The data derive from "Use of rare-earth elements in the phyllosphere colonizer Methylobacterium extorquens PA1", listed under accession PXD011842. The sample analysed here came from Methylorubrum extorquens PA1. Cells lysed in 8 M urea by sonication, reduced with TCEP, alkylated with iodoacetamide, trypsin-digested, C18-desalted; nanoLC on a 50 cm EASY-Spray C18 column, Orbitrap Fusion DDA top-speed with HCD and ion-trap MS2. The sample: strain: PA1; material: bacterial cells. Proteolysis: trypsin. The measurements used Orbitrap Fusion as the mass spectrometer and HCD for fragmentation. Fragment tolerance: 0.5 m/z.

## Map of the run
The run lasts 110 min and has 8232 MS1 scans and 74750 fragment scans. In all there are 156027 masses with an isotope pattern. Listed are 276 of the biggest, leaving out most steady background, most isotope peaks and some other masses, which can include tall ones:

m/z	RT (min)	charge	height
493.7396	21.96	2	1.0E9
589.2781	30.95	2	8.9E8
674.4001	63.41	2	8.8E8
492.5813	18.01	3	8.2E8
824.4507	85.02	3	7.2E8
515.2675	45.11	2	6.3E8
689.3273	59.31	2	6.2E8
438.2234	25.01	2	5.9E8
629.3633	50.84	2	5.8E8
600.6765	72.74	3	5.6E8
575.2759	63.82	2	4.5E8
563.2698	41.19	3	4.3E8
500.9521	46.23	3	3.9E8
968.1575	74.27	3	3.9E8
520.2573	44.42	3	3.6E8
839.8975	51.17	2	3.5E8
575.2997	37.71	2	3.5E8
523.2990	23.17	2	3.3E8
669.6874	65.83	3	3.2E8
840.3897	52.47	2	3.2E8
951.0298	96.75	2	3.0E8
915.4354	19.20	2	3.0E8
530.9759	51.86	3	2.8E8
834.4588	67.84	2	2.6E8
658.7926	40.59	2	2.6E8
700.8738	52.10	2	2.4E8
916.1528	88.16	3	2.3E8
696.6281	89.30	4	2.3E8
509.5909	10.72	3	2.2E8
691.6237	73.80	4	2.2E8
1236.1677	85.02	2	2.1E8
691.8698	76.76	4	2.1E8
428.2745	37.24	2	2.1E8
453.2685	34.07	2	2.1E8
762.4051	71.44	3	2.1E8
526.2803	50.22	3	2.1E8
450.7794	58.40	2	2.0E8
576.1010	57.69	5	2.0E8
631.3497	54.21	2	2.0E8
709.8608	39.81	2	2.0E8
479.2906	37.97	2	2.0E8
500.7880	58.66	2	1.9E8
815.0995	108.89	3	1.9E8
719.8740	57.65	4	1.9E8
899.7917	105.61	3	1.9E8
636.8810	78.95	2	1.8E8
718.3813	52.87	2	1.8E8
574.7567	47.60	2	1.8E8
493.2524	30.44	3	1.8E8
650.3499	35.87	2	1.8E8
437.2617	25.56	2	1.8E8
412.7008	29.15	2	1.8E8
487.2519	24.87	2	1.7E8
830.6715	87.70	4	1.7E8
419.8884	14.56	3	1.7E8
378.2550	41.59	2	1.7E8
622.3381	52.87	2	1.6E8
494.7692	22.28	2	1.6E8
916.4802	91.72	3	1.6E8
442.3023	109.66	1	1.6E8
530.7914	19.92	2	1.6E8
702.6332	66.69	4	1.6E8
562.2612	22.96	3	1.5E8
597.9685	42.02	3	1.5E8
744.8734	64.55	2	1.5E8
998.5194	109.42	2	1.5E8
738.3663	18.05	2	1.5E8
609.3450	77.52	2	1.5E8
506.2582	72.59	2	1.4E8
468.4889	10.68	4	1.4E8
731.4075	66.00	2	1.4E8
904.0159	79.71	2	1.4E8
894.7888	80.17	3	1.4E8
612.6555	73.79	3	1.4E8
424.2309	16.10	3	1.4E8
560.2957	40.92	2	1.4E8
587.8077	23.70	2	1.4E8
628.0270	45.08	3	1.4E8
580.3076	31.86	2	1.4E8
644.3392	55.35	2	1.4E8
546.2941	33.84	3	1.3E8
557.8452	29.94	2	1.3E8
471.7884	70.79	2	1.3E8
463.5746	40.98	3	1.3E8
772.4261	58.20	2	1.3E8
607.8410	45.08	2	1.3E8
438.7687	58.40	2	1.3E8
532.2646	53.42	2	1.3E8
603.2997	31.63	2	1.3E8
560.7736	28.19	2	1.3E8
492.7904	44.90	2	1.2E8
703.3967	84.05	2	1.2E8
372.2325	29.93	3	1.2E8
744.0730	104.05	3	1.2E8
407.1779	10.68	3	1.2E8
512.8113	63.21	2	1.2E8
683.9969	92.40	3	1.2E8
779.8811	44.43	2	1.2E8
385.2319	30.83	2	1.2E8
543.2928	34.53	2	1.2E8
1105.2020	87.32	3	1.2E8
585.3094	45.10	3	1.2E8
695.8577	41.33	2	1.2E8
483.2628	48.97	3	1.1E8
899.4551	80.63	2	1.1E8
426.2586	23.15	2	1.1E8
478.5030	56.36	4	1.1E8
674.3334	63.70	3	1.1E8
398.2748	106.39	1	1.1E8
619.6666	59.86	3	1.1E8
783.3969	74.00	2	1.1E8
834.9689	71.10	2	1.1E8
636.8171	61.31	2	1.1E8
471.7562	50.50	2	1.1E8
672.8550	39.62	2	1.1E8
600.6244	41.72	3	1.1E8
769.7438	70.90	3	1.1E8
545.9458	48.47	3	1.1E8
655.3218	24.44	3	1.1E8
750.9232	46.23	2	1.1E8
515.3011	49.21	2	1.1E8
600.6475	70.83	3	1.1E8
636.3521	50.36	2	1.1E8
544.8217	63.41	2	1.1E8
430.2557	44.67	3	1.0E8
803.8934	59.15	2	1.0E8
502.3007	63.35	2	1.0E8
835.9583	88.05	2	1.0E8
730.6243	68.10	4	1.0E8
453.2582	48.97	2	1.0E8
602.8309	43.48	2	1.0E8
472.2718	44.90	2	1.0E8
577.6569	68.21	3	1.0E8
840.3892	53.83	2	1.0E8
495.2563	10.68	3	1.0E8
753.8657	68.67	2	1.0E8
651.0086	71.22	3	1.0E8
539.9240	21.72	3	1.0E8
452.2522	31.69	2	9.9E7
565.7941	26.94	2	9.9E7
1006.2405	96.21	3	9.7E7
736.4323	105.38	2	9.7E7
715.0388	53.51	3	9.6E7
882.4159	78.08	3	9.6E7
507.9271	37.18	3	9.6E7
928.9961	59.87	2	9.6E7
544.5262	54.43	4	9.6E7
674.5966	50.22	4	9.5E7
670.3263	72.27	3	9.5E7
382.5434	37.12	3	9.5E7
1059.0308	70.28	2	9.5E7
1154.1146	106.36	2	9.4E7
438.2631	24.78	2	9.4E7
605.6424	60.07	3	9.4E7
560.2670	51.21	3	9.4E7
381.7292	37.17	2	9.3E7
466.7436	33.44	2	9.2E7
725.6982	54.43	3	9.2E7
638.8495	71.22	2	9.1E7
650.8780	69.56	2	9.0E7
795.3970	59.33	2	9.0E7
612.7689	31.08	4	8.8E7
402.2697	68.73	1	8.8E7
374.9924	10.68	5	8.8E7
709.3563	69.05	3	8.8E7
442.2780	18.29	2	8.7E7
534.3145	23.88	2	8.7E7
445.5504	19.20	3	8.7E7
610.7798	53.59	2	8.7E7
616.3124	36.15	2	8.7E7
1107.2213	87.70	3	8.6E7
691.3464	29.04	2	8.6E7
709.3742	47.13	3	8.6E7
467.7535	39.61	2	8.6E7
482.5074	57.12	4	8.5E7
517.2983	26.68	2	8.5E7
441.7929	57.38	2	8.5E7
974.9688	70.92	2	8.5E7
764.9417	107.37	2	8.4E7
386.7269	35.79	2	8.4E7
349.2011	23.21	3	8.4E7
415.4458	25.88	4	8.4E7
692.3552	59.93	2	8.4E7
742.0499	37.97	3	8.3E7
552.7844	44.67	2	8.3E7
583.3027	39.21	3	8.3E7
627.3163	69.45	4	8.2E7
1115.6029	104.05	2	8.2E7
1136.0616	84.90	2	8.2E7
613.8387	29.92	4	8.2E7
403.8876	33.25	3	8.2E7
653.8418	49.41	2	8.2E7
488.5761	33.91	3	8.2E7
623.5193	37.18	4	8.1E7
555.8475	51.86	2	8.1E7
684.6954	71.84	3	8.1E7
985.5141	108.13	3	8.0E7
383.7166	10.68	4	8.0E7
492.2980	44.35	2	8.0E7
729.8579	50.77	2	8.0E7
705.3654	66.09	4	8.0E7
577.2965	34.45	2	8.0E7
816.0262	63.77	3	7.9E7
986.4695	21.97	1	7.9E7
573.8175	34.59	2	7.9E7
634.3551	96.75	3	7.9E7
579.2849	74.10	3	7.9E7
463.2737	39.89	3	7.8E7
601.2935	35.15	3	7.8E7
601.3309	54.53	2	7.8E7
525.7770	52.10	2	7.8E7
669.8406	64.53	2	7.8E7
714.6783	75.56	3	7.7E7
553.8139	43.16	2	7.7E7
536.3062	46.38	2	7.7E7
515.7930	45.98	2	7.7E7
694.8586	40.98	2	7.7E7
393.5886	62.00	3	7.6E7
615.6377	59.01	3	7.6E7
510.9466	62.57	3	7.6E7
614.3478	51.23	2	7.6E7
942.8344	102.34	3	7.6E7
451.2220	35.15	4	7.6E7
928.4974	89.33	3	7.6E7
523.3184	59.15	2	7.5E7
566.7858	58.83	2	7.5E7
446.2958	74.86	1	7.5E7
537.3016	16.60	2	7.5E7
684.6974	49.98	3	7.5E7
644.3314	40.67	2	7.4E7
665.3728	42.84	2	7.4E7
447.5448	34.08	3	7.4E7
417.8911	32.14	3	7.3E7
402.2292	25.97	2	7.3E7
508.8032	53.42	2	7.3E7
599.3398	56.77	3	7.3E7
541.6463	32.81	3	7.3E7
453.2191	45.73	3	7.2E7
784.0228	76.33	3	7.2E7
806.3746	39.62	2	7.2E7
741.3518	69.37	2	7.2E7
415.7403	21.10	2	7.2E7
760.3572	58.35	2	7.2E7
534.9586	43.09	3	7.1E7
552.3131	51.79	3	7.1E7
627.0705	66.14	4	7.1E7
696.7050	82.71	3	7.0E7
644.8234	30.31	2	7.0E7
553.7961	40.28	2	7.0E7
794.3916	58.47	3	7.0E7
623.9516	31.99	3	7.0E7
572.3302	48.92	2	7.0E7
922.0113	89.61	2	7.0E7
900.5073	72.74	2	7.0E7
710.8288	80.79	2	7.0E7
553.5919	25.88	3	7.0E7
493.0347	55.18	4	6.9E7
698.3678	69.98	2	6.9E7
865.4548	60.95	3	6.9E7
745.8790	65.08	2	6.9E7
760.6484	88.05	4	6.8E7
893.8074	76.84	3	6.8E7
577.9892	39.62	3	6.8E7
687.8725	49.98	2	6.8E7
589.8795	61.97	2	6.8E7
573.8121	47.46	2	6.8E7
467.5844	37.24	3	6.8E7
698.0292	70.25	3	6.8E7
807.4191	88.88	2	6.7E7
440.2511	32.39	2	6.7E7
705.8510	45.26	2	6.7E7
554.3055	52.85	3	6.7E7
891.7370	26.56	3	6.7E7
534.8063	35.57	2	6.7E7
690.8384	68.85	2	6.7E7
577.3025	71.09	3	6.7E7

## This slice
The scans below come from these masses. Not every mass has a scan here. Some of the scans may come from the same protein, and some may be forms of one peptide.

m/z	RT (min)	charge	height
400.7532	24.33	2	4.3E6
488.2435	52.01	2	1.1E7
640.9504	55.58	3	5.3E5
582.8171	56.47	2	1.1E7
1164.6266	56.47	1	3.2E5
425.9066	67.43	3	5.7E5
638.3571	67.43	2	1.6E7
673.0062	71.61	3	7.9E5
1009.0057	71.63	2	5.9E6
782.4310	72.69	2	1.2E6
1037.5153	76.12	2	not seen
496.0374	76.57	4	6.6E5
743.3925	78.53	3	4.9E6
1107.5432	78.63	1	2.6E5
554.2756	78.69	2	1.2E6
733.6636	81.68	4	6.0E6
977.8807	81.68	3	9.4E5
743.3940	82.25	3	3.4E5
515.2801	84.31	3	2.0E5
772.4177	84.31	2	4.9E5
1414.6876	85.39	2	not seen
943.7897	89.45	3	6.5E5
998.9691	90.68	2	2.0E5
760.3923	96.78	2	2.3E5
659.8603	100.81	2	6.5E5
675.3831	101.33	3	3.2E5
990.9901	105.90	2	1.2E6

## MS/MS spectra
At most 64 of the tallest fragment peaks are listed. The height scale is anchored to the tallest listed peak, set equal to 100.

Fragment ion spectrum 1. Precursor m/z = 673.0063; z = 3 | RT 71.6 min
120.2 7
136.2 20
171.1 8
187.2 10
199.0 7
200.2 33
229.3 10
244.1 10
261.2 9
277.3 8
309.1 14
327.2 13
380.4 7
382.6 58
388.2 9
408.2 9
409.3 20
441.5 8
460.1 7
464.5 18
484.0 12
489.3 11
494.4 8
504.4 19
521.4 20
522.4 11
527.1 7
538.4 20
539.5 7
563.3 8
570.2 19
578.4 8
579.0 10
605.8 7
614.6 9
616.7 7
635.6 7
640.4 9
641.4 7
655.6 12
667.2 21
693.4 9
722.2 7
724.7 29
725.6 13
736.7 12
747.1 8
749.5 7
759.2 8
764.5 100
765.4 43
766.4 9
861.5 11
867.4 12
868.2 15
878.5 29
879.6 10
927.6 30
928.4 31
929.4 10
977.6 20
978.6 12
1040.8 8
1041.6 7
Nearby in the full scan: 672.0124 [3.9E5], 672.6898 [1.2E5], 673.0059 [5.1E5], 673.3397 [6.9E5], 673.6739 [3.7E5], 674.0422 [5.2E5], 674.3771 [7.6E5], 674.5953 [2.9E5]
Fragment annotation:
- 409.3: y_3
- 538.4: y_4
- 927.6: y_7
- 464.5: y_7 2+
- 1040.8: y_8
- 724.7: y_12 2+
- 327.2: b_3
- 441.5: b_4
- 878.5: b_8
- 977.6: b_9
- 489.3: b_9 2+
- 229.3: y_2-NH3
- 200.2: a_2
- 382.6: y_6 2+ or b_7 2+
- 570.2: b_5 or y_9 2+
- 764.5: y_6 or b_7
- 136.2: immonium Y
- 539.5: y_4 isotope
- 879.6: b_8 isotope
- 978.6: b_9 isotope
Likeliest peptide: NLVNEPPNVLYPEEYAR (99%)
From: Probable cytosol aminopeptidase (pepA, A9VXD6, Methylorubrum extorquens)

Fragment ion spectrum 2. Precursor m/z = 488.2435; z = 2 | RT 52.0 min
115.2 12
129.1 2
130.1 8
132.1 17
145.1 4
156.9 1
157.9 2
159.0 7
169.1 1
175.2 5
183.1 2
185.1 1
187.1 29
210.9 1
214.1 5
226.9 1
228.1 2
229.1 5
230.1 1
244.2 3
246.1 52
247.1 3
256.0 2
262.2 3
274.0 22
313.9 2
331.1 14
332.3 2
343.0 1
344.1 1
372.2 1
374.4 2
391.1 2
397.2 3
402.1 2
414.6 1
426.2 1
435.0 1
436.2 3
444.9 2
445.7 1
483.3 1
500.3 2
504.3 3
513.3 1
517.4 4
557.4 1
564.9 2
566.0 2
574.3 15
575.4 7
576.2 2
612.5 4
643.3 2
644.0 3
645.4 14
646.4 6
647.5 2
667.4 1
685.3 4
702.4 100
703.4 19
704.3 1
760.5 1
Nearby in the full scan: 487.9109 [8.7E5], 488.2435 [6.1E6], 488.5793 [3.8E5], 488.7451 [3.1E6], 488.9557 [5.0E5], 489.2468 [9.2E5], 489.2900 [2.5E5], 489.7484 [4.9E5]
Fragment annotation:
- 175.2: y_1
- 517.4: y_4
- 574.3: y_5
- 702.4: y_7
- 444.9: y_8 2+
- 274.0: b_2
- 256.0: b_2-H2O
- 246.1: a_2
- 331.1: b_3 or y_3
- 645.4: y_6 or b_6
- 159.0: immonium W
- 575.4: y_5 isotope
- 703.4: y_7 isotope
Likeliest peptide: SWGAGWGVR (99%)
From: Probable cytosol aminopeptidase (pepA, A9VXD6, Methylorubrum extorquens)

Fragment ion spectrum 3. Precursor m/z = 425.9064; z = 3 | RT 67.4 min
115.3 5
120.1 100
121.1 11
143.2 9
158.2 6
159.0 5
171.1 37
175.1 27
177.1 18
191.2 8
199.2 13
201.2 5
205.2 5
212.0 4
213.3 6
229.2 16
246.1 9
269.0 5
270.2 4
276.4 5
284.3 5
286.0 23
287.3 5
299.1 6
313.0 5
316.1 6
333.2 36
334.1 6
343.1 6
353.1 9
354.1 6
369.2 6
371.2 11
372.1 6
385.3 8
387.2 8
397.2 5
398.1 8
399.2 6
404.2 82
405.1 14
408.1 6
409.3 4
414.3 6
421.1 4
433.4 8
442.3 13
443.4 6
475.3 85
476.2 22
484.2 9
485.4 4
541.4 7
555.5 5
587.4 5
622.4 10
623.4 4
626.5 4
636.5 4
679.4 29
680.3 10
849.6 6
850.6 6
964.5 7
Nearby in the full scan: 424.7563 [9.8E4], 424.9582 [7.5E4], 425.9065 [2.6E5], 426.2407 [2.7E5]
Fragment annotation:
- 175.1: y_1
- 246.1: y_2
- 333.2: y_3
- 404.2: y_4
- 475.3: y_5
- 622.4: y_6
- 679.4: y_7
- 964.5: y_10
- 199.2: b_2
- 484.2: b_5
- 316.1: y_3-NH3
- 387.2: y_4-NH3
- 171.1: a_2
- 284.3: a_3
- 229.2: y_2-NH3 or y_5-H2O 2+
- 120.1: immonium F
- 405.1: y_4 isotope
- 476.2: y_5 isotope
- 623.4: y_6 isotope
- 680.3: y_7 isotope
Likeliest peptide: VVIDGLGFAASAR (99%)
From: Probable cytosol aminopeptidase (pepA, A9VXD6, Methylorubrum extorquens)

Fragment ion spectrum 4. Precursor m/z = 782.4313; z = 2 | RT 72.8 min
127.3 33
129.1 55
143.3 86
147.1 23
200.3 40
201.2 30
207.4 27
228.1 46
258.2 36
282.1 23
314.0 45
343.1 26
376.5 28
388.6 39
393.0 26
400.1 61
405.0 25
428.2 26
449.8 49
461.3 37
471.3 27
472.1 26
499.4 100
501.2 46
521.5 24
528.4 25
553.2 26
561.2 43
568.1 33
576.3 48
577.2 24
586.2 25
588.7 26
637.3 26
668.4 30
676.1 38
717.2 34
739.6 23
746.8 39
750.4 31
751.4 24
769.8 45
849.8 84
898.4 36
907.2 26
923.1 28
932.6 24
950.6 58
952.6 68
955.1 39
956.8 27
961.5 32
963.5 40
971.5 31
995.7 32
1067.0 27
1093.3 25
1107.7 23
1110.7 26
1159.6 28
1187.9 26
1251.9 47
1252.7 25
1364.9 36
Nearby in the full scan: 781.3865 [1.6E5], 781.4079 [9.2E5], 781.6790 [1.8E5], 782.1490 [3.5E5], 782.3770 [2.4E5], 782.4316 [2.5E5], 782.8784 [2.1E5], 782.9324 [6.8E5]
Fragment annotation:
- 147.1: y_1
- 376.5: y_4
- 750.4: y_8
- 849.8: y_9
- 950.6: y_10
- 1251.9: y_12
- 1364.9: y_13
- 200.3: b_2
- 521.5: b_10 2+
- 932.6: y_10-H2O
- 956.8: a_9
Likeliest peptide: AKIDWTVLGGFTAGK (99%)
From: Probable cytosol aminopeptidase (pepA, A9VXD6, Methylorubrum extorquens)

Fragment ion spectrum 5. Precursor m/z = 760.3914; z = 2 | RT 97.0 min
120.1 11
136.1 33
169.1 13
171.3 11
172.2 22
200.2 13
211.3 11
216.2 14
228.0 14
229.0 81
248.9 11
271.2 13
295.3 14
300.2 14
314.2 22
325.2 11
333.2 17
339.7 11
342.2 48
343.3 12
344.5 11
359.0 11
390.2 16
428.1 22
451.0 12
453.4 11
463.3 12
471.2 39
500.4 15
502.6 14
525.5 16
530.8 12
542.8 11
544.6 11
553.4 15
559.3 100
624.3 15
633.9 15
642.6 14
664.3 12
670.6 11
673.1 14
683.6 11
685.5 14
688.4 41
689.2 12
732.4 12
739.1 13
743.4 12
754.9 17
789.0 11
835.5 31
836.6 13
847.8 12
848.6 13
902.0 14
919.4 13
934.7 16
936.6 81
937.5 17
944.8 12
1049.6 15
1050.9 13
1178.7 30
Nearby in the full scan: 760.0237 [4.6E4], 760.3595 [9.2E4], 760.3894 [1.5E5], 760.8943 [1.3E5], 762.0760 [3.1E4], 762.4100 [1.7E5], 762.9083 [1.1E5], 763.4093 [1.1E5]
Fragment annotation:
- 559.3: y_5
- 688.4: y_6
- 835.5: y_7
- 936.6: y_8
- 1049.6: y_9
- 525.5: y_9 2+
- 1178.7: y_10
- 172.2: b_2
- 229.0: b_3
- 342.2: b_4
- 471.2: b_5
- 685.5: b_7
- 453.4: b_5-H2O
- 314.2: a_4
- 120.1: immonium F
- 836.6: y_7 isotope
- 937.5: y_8 isotope
Likeliest peptide: (+43.01)-AGGIEITFEPLSSR (85%); none of these (15%)
From: Probable cytosol aminopeptidase (pepA, A9VXD6, Methylorubrum extorquens)

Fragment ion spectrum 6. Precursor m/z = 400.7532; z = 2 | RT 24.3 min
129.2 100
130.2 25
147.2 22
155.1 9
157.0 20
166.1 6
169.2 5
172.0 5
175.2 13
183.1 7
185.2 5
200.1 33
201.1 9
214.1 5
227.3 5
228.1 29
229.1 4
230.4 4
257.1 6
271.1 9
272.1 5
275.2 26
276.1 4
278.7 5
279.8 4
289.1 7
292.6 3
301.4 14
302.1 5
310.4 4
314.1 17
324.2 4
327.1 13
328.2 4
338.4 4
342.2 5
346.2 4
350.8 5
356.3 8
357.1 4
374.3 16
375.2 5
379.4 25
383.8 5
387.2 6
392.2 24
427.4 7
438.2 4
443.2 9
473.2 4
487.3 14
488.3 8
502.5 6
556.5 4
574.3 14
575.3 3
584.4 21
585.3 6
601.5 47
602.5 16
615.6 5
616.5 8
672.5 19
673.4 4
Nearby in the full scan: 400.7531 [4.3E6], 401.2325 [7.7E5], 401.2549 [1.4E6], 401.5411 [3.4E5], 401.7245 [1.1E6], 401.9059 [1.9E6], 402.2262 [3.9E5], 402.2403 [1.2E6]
Fragment annotation: nothing assigned
Likeliest peptide: no reliable match

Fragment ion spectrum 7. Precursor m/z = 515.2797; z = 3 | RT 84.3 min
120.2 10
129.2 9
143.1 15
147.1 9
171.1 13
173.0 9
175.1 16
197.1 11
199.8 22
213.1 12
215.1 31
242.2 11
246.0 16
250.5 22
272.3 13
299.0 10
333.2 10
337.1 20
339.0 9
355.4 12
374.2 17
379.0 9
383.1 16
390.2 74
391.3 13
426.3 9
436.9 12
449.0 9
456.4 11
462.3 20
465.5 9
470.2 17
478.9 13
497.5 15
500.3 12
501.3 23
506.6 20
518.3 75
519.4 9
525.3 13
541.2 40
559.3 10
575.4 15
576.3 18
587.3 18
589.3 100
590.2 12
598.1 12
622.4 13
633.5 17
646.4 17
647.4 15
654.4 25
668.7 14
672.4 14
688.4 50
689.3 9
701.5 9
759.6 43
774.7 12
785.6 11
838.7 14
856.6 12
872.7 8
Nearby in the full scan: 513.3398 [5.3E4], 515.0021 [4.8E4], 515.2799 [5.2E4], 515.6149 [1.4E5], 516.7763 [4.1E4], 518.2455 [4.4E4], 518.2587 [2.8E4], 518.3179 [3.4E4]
Fragment annotation:
- 175.1: y_1
- 246.0: y_2
- 333.2: y_3
- 390.2: y_4
- 518.3: y_5
- 589.3: y_6
- 688.4: y_7
- 759.6: y_8
- 436.9: y_9 2+
- 559.3: b_6
- 672.4: b_7
- 500.3: y_5-H2O
- 501.3: y_5-NH3
- 470.2: b_5-H2O
- 541.2: b_6-H2O
- 654.4: b_7-H2O
- 215.1: a_2
- 391.3: y_4 isotope
- 519.4: y_5 isotope
- 590.2: y_6 isotope
- 689.3: y_7 isotope
Likeliest peptide: EIGMGALLAVAQGSAR (99%)
From: Probable cytosol aminopeptidase (pepA, A9VXD6, Methylorubrum extorquens)

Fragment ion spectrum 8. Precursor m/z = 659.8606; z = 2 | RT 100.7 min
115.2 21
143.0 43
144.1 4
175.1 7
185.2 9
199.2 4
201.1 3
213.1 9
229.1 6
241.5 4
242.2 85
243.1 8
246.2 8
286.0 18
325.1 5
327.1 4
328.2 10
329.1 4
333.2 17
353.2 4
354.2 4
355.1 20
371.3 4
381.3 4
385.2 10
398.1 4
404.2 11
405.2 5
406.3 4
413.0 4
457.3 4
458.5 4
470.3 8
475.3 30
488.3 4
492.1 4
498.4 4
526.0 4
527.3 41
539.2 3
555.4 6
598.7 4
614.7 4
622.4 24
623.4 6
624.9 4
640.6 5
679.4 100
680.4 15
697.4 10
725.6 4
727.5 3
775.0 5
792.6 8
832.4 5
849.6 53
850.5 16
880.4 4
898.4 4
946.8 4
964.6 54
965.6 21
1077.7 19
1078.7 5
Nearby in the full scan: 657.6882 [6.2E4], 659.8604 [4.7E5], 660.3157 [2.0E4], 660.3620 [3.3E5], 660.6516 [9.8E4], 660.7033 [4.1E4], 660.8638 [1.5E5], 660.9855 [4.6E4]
Compared with scan 3, this peptide measures about 43.01 Da heavier. The peaks in common include scan 3's y_1, y_2, y_3, y_4, y_5, y_6, y_7 and y_10. Moved by the same mass: that scan's b_2 to 242.2, b_5 to 527.3.
Fragment annotation:
- 175.1: y_1
- 246.2: y_2
- 333.2: y_3
- 404.2: y_4
- 475.3: y_5
- 622.4: y_6
- 679.4: y_7
- 792.6: y_8
- 849.6: y_9
- 964.6: y_10
- 1077.7: y_11
- 143.0: b_1
- 242.2: b_2
- 355.1: b_3
- 470.3: b_4
- 527.3: b_5
- 697.4: b_7
- 229.1: y_2-NH3
- 457.3: y_5-H2O
- 832.4: y_9-NH3
- 115.2: a_1
- 623.4: y_6 isotope
- 680.4: y_7 isotope
- 850.5: y_9 isotope
- 965.6: y_10 isotope
- 1078.7: y_11 isotope
Likeliest peptide: (+43.01)-VVIDGLGFAASAR (90%)
From: Probable cytosol aminopeptidase (pepA, A9VXD6, Methylorubrum extorquens)

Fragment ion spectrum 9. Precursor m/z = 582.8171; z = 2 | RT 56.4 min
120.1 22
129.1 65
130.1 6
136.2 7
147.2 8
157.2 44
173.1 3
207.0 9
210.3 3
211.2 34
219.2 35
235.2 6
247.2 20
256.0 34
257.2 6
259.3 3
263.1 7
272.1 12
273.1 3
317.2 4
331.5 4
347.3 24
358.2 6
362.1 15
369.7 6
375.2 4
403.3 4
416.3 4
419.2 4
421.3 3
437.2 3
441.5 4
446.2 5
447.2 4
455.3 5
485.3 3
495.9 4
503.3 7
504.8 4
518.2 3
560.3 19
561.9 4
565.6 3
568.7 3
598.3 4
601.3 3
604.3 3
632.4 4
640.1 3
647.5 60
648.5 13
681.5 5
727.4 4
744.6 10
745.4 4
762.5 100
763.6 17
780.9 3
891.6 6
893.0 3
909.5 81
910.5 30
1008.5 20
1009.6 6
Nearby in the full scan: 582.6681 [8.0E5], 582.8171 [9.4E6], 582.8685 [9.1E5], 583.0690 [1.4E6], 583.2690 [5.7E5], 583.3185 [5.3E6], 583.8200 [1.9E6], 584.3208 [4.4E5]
Fragment annotation:
- 147.2: y_1
- 347.3: y_3
- 503.3: y_5
- 560.3: y_6
- 647.5: y_7
- 762.5: y_8
- 909.5: y_9
- 455.3: y_9 2+
- 1008.5: y_10
- 157.2: b_2
- 256.0: b_3
- 403.3: b_4
- 518.2: b_5
- 485.3: y_5-H2O
- 891.6: y_9-H2O
- 129.1: a_2
- 120.1: immonium F
- 648.5: y_7 isotope
- 763.6: y_8 isotope
- 910.5: y_9 isotope
- 1009.6: y_10 isotope
Likeliest peptide: GVVFDSGGVSIK (99%)
From: Probable cytosol aminopeptidase (pepA, A9VXD6, Methylorubrum extorquens)

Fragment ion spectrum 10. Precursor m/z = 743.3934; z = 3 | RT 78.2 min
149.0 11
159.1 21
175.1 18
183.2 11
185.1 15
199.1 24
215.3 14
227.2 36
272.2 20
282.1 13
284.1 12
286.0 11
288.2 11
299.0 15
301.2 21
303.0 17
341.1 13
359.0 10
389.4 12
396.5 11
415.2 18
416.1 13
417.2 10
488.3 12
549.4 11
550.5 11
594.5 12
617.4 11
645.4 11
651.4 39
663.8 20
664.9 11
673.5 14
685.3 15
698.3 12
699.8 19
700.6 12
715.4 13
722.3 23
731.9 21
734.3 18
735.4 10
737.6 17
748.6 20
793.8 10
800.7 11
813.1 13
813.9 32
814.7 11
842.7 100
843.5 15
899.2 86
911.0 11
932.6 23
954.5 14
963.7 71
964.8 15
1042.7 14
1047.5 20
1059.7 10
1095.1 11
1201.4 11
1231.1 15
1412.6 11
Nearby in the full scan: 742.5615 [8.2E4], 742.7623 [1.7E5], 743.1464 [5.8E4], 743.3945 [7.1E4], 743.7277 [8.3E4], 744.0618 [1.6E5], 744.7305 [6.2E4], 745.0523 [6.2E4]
Fragment annotation:
- 272.2: y_2
- 715.4: y_6
- 813.9: y_16 2+
- 842.7: y_17 2+
- 899.2: y_18 2+
- 963.7: y_19 2+
- 303.0: b_2
- 698.3: y_6-NH3
- 286.0: b_2-NH3
- 415.2: b_3-NH3
- 175.1: y_1 or b_1
- 748.6: y_15 2+ or b_15-H2O 2+
- 954.5: y_9-NH3 or y_19-H2O 2+
- 737.6: prec-H2O 3+
Likeliest peptide: (+43.01)-MKEIGMGALLAVAQGSAREPR (45%); MK(+43.01)EIGMGALLAVAQGSAREPR (35%); none of these (20%)
The site of the modification is ambiguous.
From: Probable cytosol aminopeptidase (pepA, A9VXD6, Methylorubrum extorquens)

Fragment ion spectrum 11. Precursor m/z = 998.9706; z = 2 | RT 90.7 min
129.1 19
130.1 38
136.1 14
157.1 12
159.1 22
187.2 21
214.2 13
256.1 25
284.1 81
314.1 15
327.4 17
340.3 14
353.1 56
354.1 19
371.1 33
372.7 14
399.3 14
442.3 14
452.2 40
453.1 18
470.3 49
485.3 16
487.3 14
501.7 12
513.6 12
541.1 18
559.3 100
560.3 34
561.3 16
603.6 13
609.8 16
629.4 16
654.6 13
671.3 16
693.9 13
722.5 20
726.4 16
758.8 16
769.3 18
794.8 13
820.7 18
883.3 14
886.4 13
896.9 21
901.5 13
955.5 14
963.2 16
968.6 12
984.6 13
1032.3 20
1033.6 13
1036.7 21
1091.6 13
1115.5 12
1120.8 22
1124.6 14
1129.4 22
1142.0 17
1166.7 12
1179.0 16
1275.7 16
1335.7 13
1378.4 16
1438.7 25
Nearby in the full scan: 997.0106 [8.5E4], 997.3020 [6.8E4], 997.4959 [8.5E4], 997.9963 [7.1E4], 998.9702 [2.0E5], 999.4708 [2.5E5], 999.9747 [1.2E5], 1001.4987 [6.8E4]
Fragment annotation:
- 559.3: y_5
- 722.5: y_6
- 487.3: b_4
- 671.3: b_6
- 901.5: b_8
- 1275.7: b_11
- 1438.7: b_12
- 470.3: b_4-NH3
- 984.6: b_9-H2O
- 136.1: immonium Y
- 159.1: immonium W
- 560.3: y_5 isotope
Likeliest peptide: KDDQALTETWSYPWSVA (75%); none of these (25%)
From: Glucans biosynthesis protein G (KEC54_11690, A0AAX3WL59, Methylorubrum extorquens), if the peptide is right

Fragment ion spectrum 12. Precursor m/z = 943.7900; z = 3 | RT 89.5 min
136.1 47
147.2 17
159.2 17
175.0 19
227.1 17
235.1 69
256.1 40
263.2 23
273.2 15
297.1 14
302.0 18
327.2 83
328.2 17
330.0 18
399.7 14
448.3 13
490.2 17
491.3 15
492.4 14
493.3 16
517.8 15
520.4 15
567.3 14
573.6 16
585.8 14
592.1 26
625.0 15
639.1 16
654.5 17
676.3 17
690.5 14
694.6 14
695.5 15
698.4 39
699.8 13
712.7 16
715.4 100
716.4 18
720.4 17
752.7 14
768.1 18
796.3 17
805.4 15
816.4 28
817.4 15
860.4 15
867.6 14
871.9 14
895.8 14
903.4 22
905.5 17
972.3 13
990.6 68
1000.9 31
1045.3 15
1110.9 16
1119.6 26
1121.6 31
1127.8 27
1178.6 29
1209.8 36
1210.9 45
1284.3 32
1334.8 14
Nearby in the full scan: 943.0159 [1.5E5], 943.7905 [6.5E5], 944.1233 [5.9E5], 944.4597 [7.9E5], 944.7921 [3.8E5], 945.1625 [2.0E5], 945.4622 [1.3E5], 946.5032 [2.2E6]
Fragment annotation:
- 175.0: y_1
- 715.4: y_6
- 816.4: y_7
- 903.4: y_8
- 990.6: y_9
- 1121.6: y_10
- 1178.6: y_11
- 1334.8: y_13
- 1119.6: y_21 2+
- 1284.3: y_24 2+
- 263.2: b_2
- 493.3: b_4
- 698.4: y_6-NH3
- 768.1: b_14-H2O 2+
- 235.1: a_2
- 136.1: immonium Y
- 159.2: immonium W
- 716.4: y_6 isotope
Likeliest peptide: YVN(+0.98)DVPWAHLDIAGVGMSSTPSEINR (95%)
From: Probable cytosol aminopeptidase (pepA, A9VXD6, Methylorubrum extorquens)

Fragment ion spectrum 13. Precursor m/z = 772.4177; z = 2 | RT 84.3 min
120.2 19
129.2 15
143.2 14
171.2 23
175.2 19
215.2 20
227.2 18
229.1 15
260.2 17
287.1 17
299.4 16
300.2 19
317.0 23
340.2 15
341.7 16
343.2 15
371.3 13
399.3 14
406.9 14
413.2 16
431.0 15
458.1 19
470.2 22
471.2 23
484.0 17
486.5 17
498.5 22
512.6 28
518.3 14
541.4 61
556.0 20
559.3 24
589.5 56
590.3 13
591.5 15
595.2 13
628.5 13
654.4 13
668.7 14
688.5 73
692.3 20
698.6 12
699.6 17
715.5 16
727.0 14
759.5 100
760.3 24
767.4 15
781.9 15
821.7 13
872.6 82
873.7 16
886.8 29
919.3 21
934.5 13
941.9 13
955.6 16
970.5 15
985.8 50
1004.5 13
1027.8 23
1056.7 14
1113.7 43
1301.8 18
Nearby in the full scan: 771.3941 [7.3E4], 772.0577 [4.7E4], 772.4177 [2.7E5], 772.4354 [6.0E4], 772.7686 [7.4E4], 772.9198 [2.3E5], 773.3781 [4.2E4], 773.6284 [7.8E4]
The same neutral mass as scan 7, at another charge and at about the same time. Shared peaks include scan 7's b_6, y_1, y_5, y_6, y_7 and y_8.
Fragment annotation:
- 175.2: y_1
- 518.3: y_5
- 589.5: y_6
- 688.5: y_7
- 759.5: y_8
- 872.6: y_9
- 985.8: y_10
- 1056.7: y_11
- 1113.7: y_12
- 1301.8: y_14
- 300.2: b_3
- 559.3: b_6
- 955.6: b_10
- 413.2: b_4-H2O
- 470.2: b_5-H2O
- 541.4: b_6-H2O
- 654.4: b_7-H2O
- 767.4: b_8-H2O
- 215.2: a_2
- 760.3: y_8 isotope
- 873.7: y_9 isotope
Likeliest peptide: EIGMGALLAVAQGSAR (99%)
From: Probable cytosol aminopeptidase (pepA, A9VXD6, Methylorubrum extorquens)

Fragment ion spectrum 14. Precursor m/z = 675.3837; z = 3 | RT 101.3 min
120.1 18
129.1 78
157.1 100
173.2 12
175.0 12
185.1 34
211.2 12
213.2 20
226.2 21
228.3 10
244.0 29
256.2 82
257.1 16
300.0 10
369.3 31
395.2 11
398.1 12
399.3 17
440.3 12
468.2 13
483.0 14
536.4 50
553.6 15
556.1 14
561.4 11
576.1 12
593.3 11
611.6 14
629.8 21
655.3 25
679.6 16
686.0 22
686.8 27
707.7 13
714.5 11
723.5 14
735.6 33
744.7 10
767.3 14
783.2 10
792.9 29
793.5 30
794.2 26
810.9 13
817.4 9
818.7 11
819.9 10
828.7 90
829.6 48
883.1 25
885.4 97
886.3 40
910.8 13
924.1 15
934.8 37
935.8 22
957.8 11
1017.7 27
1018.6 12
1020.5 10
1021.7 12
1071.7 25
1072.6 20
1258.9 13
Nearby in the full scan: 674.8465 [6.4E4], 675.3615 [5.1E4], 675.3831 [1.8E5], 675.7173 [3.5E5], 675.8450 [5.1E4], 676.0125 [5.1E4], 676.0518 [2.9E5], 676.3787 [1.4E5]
Fragment annotation:
- 244.0: y_2
- 1071.7: y_9
- 536.4: y_9 2+
- 629.8: y_10 2+
- 735.6: y_12 2+
- 792.9: y_13 2+
- 828.7: y_14 2+
- 885.4: y_15 2+
- 934.8: y_16 2+
- 157.1: b_1
- 256.2: b_2
- 369.3: b_3
- 185.1: b_3 2+
- 440.3: b_4
- 767.3: b_7
- 226.2: y_2-H2O
- 228.3: a_2
- 129.1: a_1 or y_1-H2O
- 468.2: y_8 2+ or b_8-H2O 2+
- 686.0: y_11 2+ or b_12-H2O 2+
- 1072.6: y_9 isotope
Likeliest peptide: (+43.01)-LVLADVLWHVQATYKPK (85%); none of these (15%)
From: Probable cytosol aminopeptidase (pepA, A9VXD6, Methylorubrum extorquens)

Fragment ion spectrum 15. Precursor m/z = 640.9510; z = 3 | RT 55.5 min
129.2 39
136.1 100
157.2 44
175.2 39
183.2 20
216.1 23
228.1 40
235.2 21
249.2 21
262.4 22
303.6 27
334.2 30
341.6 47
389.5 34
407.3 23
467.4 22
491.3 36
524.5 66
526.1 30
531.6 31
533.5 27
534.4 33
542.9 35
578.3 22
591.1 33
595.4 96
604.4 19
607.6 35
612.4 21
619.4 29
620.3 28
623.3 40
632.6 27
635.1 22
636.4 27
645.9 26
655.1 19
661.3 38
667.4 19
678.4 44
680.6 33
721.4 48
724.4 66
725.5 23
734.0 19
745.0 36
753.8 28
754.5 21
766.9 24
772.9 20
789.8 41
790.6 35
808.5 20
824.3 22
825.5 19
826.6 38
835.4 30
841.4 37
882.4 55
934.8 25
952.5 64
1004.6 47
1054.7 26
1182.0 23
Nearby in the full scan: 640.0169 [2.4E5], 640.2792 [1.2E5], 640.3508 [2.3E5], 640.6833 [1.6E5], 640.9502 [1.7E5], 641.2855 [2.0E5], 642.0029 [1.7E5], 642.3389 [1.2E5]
Fragment annotation:
- 175.2: y_1
- 467.4: y_3
- 524.5: y_4
- 595.4: y_5
- 724.4: y_6
- 952.5: y_8
- 534.4: b_4
- 678.4: b_6
- 841.4: b_7
- 542.9: b_9 2+
- 157.2: y_1-H2O
- 578.3: y_5-NH3
- 661.3: b_6-NH3
- 824.3: b_7-NH3
- 655.1: b_11-H2O 2+
- 635.1: prec-H2O 3+
- 136.1: immonium Y
- 725.5: y_6 isotope
Likeliest peptide: DRDFGSYQDLEAGYER (99%)
From: a variant or close relative of Glucans biosynthesis protein G (KEC54_11690, A0AAX3WL59, Methylorubrum extorquens)

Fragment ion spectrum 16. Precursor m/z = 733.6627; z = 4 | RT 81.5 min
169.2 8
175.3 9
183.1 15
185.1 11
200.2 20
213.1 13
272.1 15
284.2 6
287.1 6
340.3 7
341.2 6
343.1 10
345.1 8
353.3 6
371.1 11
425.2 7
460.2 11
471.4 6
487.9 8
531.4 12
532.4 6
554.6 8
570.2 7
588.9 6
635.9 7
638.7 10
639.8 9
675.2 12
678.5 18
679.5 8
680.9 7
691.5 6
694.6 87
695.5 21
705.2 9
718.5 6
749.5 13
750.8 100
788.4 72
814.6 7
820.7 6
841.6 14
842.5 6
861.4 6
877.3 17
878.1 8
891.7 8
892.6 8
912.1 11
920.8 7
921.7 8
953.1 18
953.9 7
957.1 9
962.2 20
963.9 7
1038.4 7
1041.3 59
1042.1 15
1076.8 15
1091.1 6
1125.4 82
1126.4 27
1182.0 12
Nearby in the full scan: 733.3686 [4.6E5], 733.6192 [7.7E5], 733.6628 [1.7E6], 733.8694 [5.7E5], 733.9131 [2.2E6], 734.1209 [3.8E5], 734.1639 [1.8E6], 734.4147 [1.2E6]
Fragment annotation:
- 175.3: y_1
- 691.5: y_6
- 861.4: y_8
- 487.9: y_9 2+
- 814.6: y_15 2+
- 957.1: y_18 2+
- 638.7: y_18 3+
- 1041.3: y_20 2+
- 694.6: y_20 3+
- 1125.4: y_22 2+
- 750.8: y_22 3+
- 1182.0: y_23 2+
- 788.4: y_23 3+
- 200.2: b_2
- 287.1: b_3
- 471.4: b_5
- 570.2: b_6
- 272.1: y_2-H2O
- 183.1: b_2-NH3
- 340.3: b_4-H2O
- 1076.8: y_21 2+ or b_12
Likeliest peptide: AQSALVLPAPAGVEADRLVVIGLGSEKDR (99%)
From: Probable cytosol aminopeptidase (pepA, A9VXD6, Methylorubrum extorquens)

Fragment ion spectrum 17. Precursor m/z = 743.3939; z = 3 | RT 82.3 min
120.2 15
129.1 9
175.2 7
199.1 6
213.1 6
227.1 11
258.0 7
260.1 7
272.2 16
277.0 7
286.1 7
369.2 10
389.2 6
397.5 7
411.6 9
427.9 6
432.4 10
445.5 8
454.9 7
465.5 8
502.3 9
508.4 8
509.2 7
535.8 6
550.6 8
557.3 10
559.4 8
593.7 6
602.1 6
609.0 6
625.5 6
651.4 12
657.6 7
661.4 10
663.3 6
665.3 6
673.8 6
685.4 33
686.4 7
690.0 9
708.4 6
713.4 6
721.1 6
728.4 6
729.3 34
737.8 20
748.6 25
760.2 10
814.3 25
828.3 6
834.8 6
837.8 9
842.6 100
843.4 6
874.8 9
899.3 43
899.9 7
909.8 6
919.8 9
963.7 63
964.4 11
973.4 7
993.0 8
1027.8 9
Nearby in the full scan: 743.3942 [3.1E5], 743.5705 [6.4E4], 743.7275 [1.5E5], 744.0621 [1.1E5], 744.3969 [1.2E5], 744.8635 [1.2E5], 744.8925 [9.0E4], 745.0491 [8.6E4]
Fragment annotation:
- 272.2: y_2
- 557.3: y_4
- 814.3: y_16 2+
- 842.6: y_17 2+
- 899.3: y_18 2+
- 963.7: y_19 2+
- 432.4: b_3
- 729.3: b_14 2+
- 286.1: b_2-NH3
- 685.4: b_20 3+ or y_20 3+
- 748.6: y_15 2+ or b_15-H2O 2+
- 1027.8: y_20 2+ or b_20 2+
- 737.8: prec-H2O 3+
Likeliest peptide: (+43.01)-MKEIGMGALLAVAQGSAREPR (45%); MK(+43.01)EIGMGALLAVAQGSAREPR (40%); none of these (15%)
The site of the modification is ambiguous.
From: Probable cytosol aminopeptidase (pepA, A9VXD6, Methylorubrum extorquens)

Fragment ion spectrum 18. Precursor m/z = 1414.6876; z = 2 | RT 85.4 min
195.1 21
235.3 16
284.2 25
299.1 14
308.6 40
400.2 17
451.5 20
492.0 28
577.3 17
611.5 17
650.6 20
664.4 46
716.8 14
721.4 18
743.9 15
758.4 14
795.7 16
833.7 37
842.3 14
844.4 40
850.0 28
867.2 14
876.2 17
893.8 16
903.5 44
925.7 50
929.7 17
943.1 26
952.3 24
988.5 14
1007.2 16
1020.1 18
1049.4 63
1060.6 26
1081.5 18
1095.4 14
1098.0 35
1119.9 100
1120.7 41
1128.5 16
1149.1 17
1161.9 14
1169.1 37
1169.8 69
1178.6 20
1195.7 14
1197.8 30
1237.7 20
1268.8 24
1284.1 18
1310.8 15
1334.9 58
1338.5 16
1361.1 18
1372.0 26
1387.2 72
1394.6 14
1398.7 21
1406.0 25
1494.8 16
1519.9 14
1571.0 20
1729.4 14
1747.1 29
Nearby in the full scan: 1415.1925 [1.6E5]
Relative to scan 12, the neutral mass is about 0.99 Da lighter. The peaks in common include scan 12's y_8, y_13, y_21 2+ and y_24 2+.
Fragment annotation:
- 903.5: y_8
- 1334.9: y_13
- 1747.1: y_17
- 1119.9: y_21 2+
- 1169.1: y_22 2+
- 1284.1: y_24 2+
- 1195.7: b_10
- 1310.8: b_11
- 1494.8: b_13
- 1007.2: b_19 2+
- 235.3: a_2
- 1178.6: y_11 or b_10-NH3
Likeliest peptide: YVNDVPWAHLDIAGVGMSSTPSEINR (90%)
From: Probable cytosol aminopeptidase (pepA, A9VXD6, Methylorubrum extorquens)

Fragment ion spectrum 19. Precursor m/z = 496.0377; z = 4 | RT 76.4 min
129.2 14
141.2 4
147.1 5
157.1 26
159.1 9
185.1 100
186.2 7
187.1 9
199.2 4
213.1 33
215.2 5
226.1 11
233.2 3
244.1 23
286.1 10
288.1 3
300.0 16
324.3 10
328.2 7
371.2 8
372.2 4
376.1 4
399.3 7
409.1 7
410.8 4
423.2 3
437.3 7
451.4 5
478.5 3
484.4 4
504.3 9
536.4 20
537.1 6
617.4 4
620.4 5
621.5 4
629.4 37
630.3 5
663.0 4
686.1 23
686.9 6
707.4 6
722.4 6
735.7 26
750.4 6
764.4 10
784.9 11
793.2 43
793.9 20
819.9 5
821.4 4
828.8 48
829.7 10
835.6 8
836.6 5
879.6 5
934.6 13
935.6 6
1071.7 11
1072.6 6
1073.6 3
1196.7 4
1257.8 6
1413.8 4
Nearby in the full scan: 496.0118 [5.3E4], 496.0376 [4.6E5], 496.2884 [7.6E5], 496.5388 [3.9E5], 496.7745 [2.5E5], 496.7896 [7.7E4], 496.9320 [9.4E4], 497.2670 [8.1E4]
Relative to scan 14, this peptide measures about 43.01 Da lighter. Recurring here: scan 14's y_2, y_9, y_9 2+, y_10 2+, y_12 2+, y_13 2+ and y_14 2+. Shifted by that mass: scan 14's b_2 to 213.1.
Fragment annotation:
- 147.1: y_1
- 244.1: y_2
- 187.1: y_3 2+
- 707.4: y_6
- 835.6: y_7
- 1071.7: y_9
- 536.4: y_9 2+
- 1257.8: y_10
- 629.4: y_10 2+
- 686.1: y_11 2+
- 735.7: y_12 2+
- 793.2: y_13 2+
- 828.8: y_14 2+
- 213.1: b_2
- 129.2: y_1-H2O
- 226.1: y_2-H2O
- 620.4: y_10-H2O 2+
- 185.1: a_2
- 484.4: a_5
- 934.6: y_8 or y_16 2+
- 159.1: immonium W
- 836.6: y_7 isotope
- 1072.6: y_9 isotope
Likeliest peptide: LVLADVLWHVQATYKPK (99%)
From: Probable cytosol aminopeptidase (pepA, A9VXD6, Methylorubrum extorquens)

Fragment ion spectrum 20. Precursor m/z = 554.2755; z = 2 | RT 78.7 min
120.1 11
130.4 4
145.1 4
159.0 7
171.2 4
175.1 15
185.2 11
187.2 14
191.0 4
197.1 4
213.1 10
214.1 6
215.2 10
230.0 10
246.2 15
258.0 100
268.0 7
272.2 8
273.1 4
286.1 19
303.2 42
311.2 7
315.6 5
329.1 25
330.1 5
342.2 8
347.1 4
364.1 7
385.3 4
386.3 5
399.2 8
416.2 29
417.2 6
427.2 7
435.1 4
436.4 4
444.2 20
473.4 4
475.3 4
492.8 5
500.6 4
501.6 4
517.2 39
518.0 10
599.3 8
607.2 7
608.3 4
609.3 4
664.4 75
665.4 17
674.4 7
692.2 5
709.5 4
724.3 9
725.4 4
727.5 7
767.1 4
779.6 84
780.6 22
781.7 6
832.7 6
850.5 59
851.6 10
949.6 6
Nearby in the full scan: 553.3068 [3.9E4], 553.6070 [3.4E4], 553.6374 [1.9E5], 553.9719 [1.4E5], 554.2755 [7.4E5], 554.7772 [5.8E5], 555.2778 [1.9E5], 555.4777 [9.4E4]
Fragment annotation:
- 175.1: y_1
- 246.2: y_2
- 303.2: y_3
- 416.2: y_4
- 517.2: y_5
- 664.4: y_6
- 779.6: y_7
- 850.5: y_8
- 949.6: y_9
- 475.3: y_9 2+
- 159.0: b_1
- 258.0: b_2
- 329.1: b_3
- 444.2: b_4
- 692.2: b_6
- 286.1: y_3-NH3
- 399.2: y_4-NH3
- 311.2: b_3-H2O
- 120.1: immonium F
- 417.2: y_4 isotope
- 665.4: y_6 isotope
- 780.6: y_7 isotope
- 851.6: y_8 isotope
Likeliest peptide: (+43.01)-DVADFTLGAR (85%); none of these (15%)
From: Probable cytosol aminopeptidase (pepA, A9VXD6, Methylorubrum extorquens)

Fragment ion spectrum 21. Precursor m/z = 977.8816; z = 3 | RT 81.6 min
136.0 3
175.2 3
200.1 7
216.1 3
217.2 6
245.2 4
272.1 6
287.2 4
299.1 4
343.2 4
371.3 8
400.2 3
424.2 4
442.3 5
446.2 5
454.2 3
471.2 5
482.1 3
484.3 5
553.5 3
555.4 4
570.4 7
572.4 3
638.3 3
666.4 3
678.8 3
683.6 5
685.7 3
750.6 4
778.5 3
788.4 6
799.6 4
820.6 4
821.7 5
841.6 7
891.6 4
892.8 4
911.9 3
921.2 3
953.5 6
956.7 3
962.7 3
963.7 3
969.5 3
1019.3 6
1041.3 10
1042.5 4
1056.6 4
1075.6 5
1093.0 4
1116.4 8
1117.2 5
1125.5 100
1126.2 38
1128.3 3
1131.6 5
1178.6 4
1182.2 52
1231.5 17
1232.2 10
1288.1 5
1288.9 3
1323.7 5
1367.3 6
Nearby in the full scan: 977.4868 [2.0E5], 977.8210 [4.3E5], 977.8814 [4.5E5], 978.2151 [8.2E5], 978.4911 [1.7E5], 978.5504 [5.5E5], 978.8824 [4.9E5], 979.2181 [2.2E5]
Same neutral mass as scan 16, at another charge and at about the same time. Recurring here: that scan's b_2, b_3, b_5, b_6, y_1, y_20 2+, y_22 2+ and y_23 2+.
Fragment annotation:
- 175.2: y_1
- 1041.3: y_20 2+
- 1125.5: y_22 2+
- 1182.2: y_23 2+
- 1231.5: y_24 2+
- 1288.1: y_25 2+
- 200.1: b_2
- 287.2: b_3
- 471.2: b_5
- 570.4: b_6
- 683.6: b_7
- 272.1: y_2-H2O
- 956.7: y_9-H2O
Likeliest peptide: AQSALVLPAPAGVEADRLVVIGLGSEKDR (90%)
From: Probable cytosol aminopeptidase (pepA, A9VXD6, Methylorubrum extorquens)

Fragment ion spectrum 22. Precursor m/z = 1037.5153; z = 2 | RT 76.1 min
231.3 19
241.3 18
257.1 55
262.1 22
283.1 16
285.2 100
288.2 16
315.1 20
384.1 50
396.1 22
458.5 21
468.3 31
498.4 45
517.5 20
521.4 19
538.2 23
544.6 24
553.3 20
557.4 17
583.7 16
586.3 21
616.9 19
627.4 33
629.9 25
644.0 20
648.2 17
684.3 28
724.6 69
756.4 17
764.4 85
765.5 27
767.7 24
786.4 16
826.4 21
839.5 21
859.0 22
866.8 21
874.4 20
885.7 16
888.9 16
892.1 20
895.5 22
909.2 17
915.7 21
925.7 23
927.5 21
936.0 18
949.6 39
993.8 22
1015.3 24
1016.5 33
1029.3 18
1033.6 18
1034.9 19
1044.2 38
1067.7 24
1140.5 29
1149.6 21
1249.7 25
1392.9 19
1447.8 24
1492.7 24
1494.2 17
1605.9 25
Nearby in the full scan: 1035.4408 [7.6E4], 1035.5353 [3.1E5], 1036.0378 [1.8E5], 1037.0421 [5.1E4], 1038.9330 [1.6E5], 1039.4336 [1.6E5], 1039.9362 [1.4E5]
Compared with scan 1, this peptide measures about 57.02 Da heavier. Shared peaks include scan 1's y_7 and y_12 2+. Shifted by that mass: scan 1's b_3 to 384.1, b_4 to 498.4.
Fragment annotation:
- 764.4: y_6
- 927.5: y_7
- 1447.8: y_12
- 724.6: y_12 2+
- 895.5: y_15 2+
- 285.2: b_2
- 384.1: b_3
- 498.4: b_4
- 627.4: b_5
- 1016.5: b_9-H2O
- 257.1: a_2
- 765.5: y_6 isotope
Likeliest peptide: (+57.02)-NLVNEPPNVLYPEEYAR (75%); none of these (25%)
From: Probable cytosol aminopeptidase (pepA, A9VXD6, Methylorubrum extorquens), if the peptide is right

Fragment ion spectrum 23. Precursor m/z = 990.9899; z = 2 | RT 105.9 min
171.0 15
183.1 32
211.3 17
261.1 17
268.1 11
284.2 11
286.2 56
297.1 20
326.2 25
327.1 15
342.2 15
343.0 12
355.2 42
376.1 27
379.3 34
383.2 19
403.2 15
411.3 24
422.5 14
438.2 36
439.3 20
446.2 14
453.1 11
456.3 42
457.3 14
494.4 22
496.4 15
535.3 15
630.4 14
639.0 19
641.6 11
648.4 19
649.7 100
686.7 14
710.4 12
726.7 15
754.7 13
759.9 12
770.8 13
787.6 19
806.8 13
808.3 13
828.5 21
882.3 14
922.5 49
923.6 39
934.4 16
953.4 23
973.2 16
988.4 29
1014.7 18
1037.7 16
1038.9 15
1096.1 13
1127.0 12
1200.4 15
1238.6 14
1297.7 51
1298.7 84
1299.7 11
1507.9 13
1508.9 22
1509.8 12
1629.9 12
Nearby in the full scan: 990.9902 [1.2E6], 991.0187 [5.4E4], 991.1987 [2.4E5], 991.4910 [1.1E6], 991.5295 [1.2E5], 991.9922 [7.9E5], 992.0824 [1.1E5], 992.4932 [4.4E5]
Fragment annotation:
- 379.3: y_3
- 494.4: y_4
- 922.5: y_8
- 1297.7: y_11
- 649.7: y_11 2+
- 1507.9: y_13
- 754.7: y_13 2+
- 286.2: b_3
- 268.1: b_3-H2O
- 355.2: b_4-H2O
- 456.3: b_5-H2O
- 446.2: a_5
- 457.3: b_5-H2O isotope
Likeliest peptide: DGISTPIPYDPALFDFGR (99%)
From: Glucans biosynthesis protein G (KEC54_11690, A0AAX3WL59, Methylorubrum extorquens)

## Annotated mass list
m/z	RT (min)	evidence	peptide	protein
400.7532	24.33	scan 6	unlabelled	-
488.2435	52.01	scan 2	SWGAGWGVR	pepA
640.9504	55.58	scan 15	DRDFGSYQDLEAGYER	a variant or close relative of Glucans biosynthesis protein G (A0AAX3WL59)
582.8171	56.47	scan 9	GVVFDSGGVSIK	pepA
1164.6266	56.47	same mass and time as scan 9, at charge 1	GVVFDSGGVSIK	pepA
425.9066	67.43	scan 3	VVIDGLGFAASAR	pepA
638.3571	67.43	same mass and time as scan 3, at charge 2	VVIDGLGFAASAR	pepA
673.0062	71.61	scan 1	NLVNEPPNVLYPEEYAR	pepA
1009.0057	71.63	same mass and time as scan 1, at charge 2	NLVNEPPNVLYPEEYAR	pepA
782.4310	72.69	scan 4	AKIDWTVLGGFTAGK	pepA
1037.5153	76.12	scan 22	(+57.02)-NLVNEPPNVLYPEEYAR (uncertain)	pepA, if the peptide is right
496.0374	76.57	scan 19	LVLADVLWHVQATYKPK	pepA
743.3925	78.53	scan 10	(+43.01)-MKEIGMGALLAVAQGSAREPR (site uncertain)	pepA
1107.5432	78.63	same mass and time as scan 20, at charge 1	(+43.01)-DVADFTLGAR	pepA
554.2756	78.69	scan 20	(+43.01)-DVADFTLGAR	pepA
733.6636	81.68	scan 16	AQSALVLPAPAGVEADRLVVIGLGSEKDR	pepA
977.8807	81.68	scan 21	AQSALVLPAPAGVEADRLVVIGLGSEKDR	pepA
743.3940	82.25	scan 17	(+43.01)-MKEIGMGALLAVAQGSAREPR (site uncertain)	pepA
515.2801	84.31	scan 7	EIGMGALLAVAQGSAR	pepA
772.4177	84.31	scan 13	EIGMGALLAVAQGSAR	pepA
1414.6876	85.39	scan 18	YVNDVPWAHLDIAGVGMSSTPSEINR	pepA
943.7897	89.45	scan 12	YVN(+0.98)DVPWAHLDIAGVGMSSTPSEINR	pepA
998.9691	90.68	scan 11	KDDQALTETWSYPWSVA (uncertain)	Glucans biosynthesis protein G (A0AAX3WL59), if the peptide is right
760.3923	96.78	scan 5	(+43.01)-AGGIEITFEPLSSR	pepA
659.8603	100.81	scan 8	(+43.01)-VVIDGLGFAASAR	pepA
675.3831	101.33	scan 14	(+43.01)-LVLADVLWHVQATYKPK	pepA
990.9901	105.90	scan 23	DGISTPIPYDPALFDFGR	Glucans biosynthesis protein G (A0AAX3WL59)

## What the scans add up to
- Scans 1, 2, 3, 4, 5, 7, 8, 9, 10, 12, 13, 14, 16, 17, 18, 19, 20 and 21: 12 peptides of Probable cytosol aminopeptidase (pepA, A9VXD6, Methylorubrum extorquens). These scans cover residues 2-15, 60-103, 111-133, 185-201, 221-241, 264-275, 350-366 and 451-485 of its 497 residues. Scan 22 may belong here too.
- Scans 15 and 23: 2 peptides of Glucans biosynthesis protein G (KEC54_11690, A0AAX3WL59, Methylorubrum extorquens) or of its close relatives. Scan 11 may belong here too.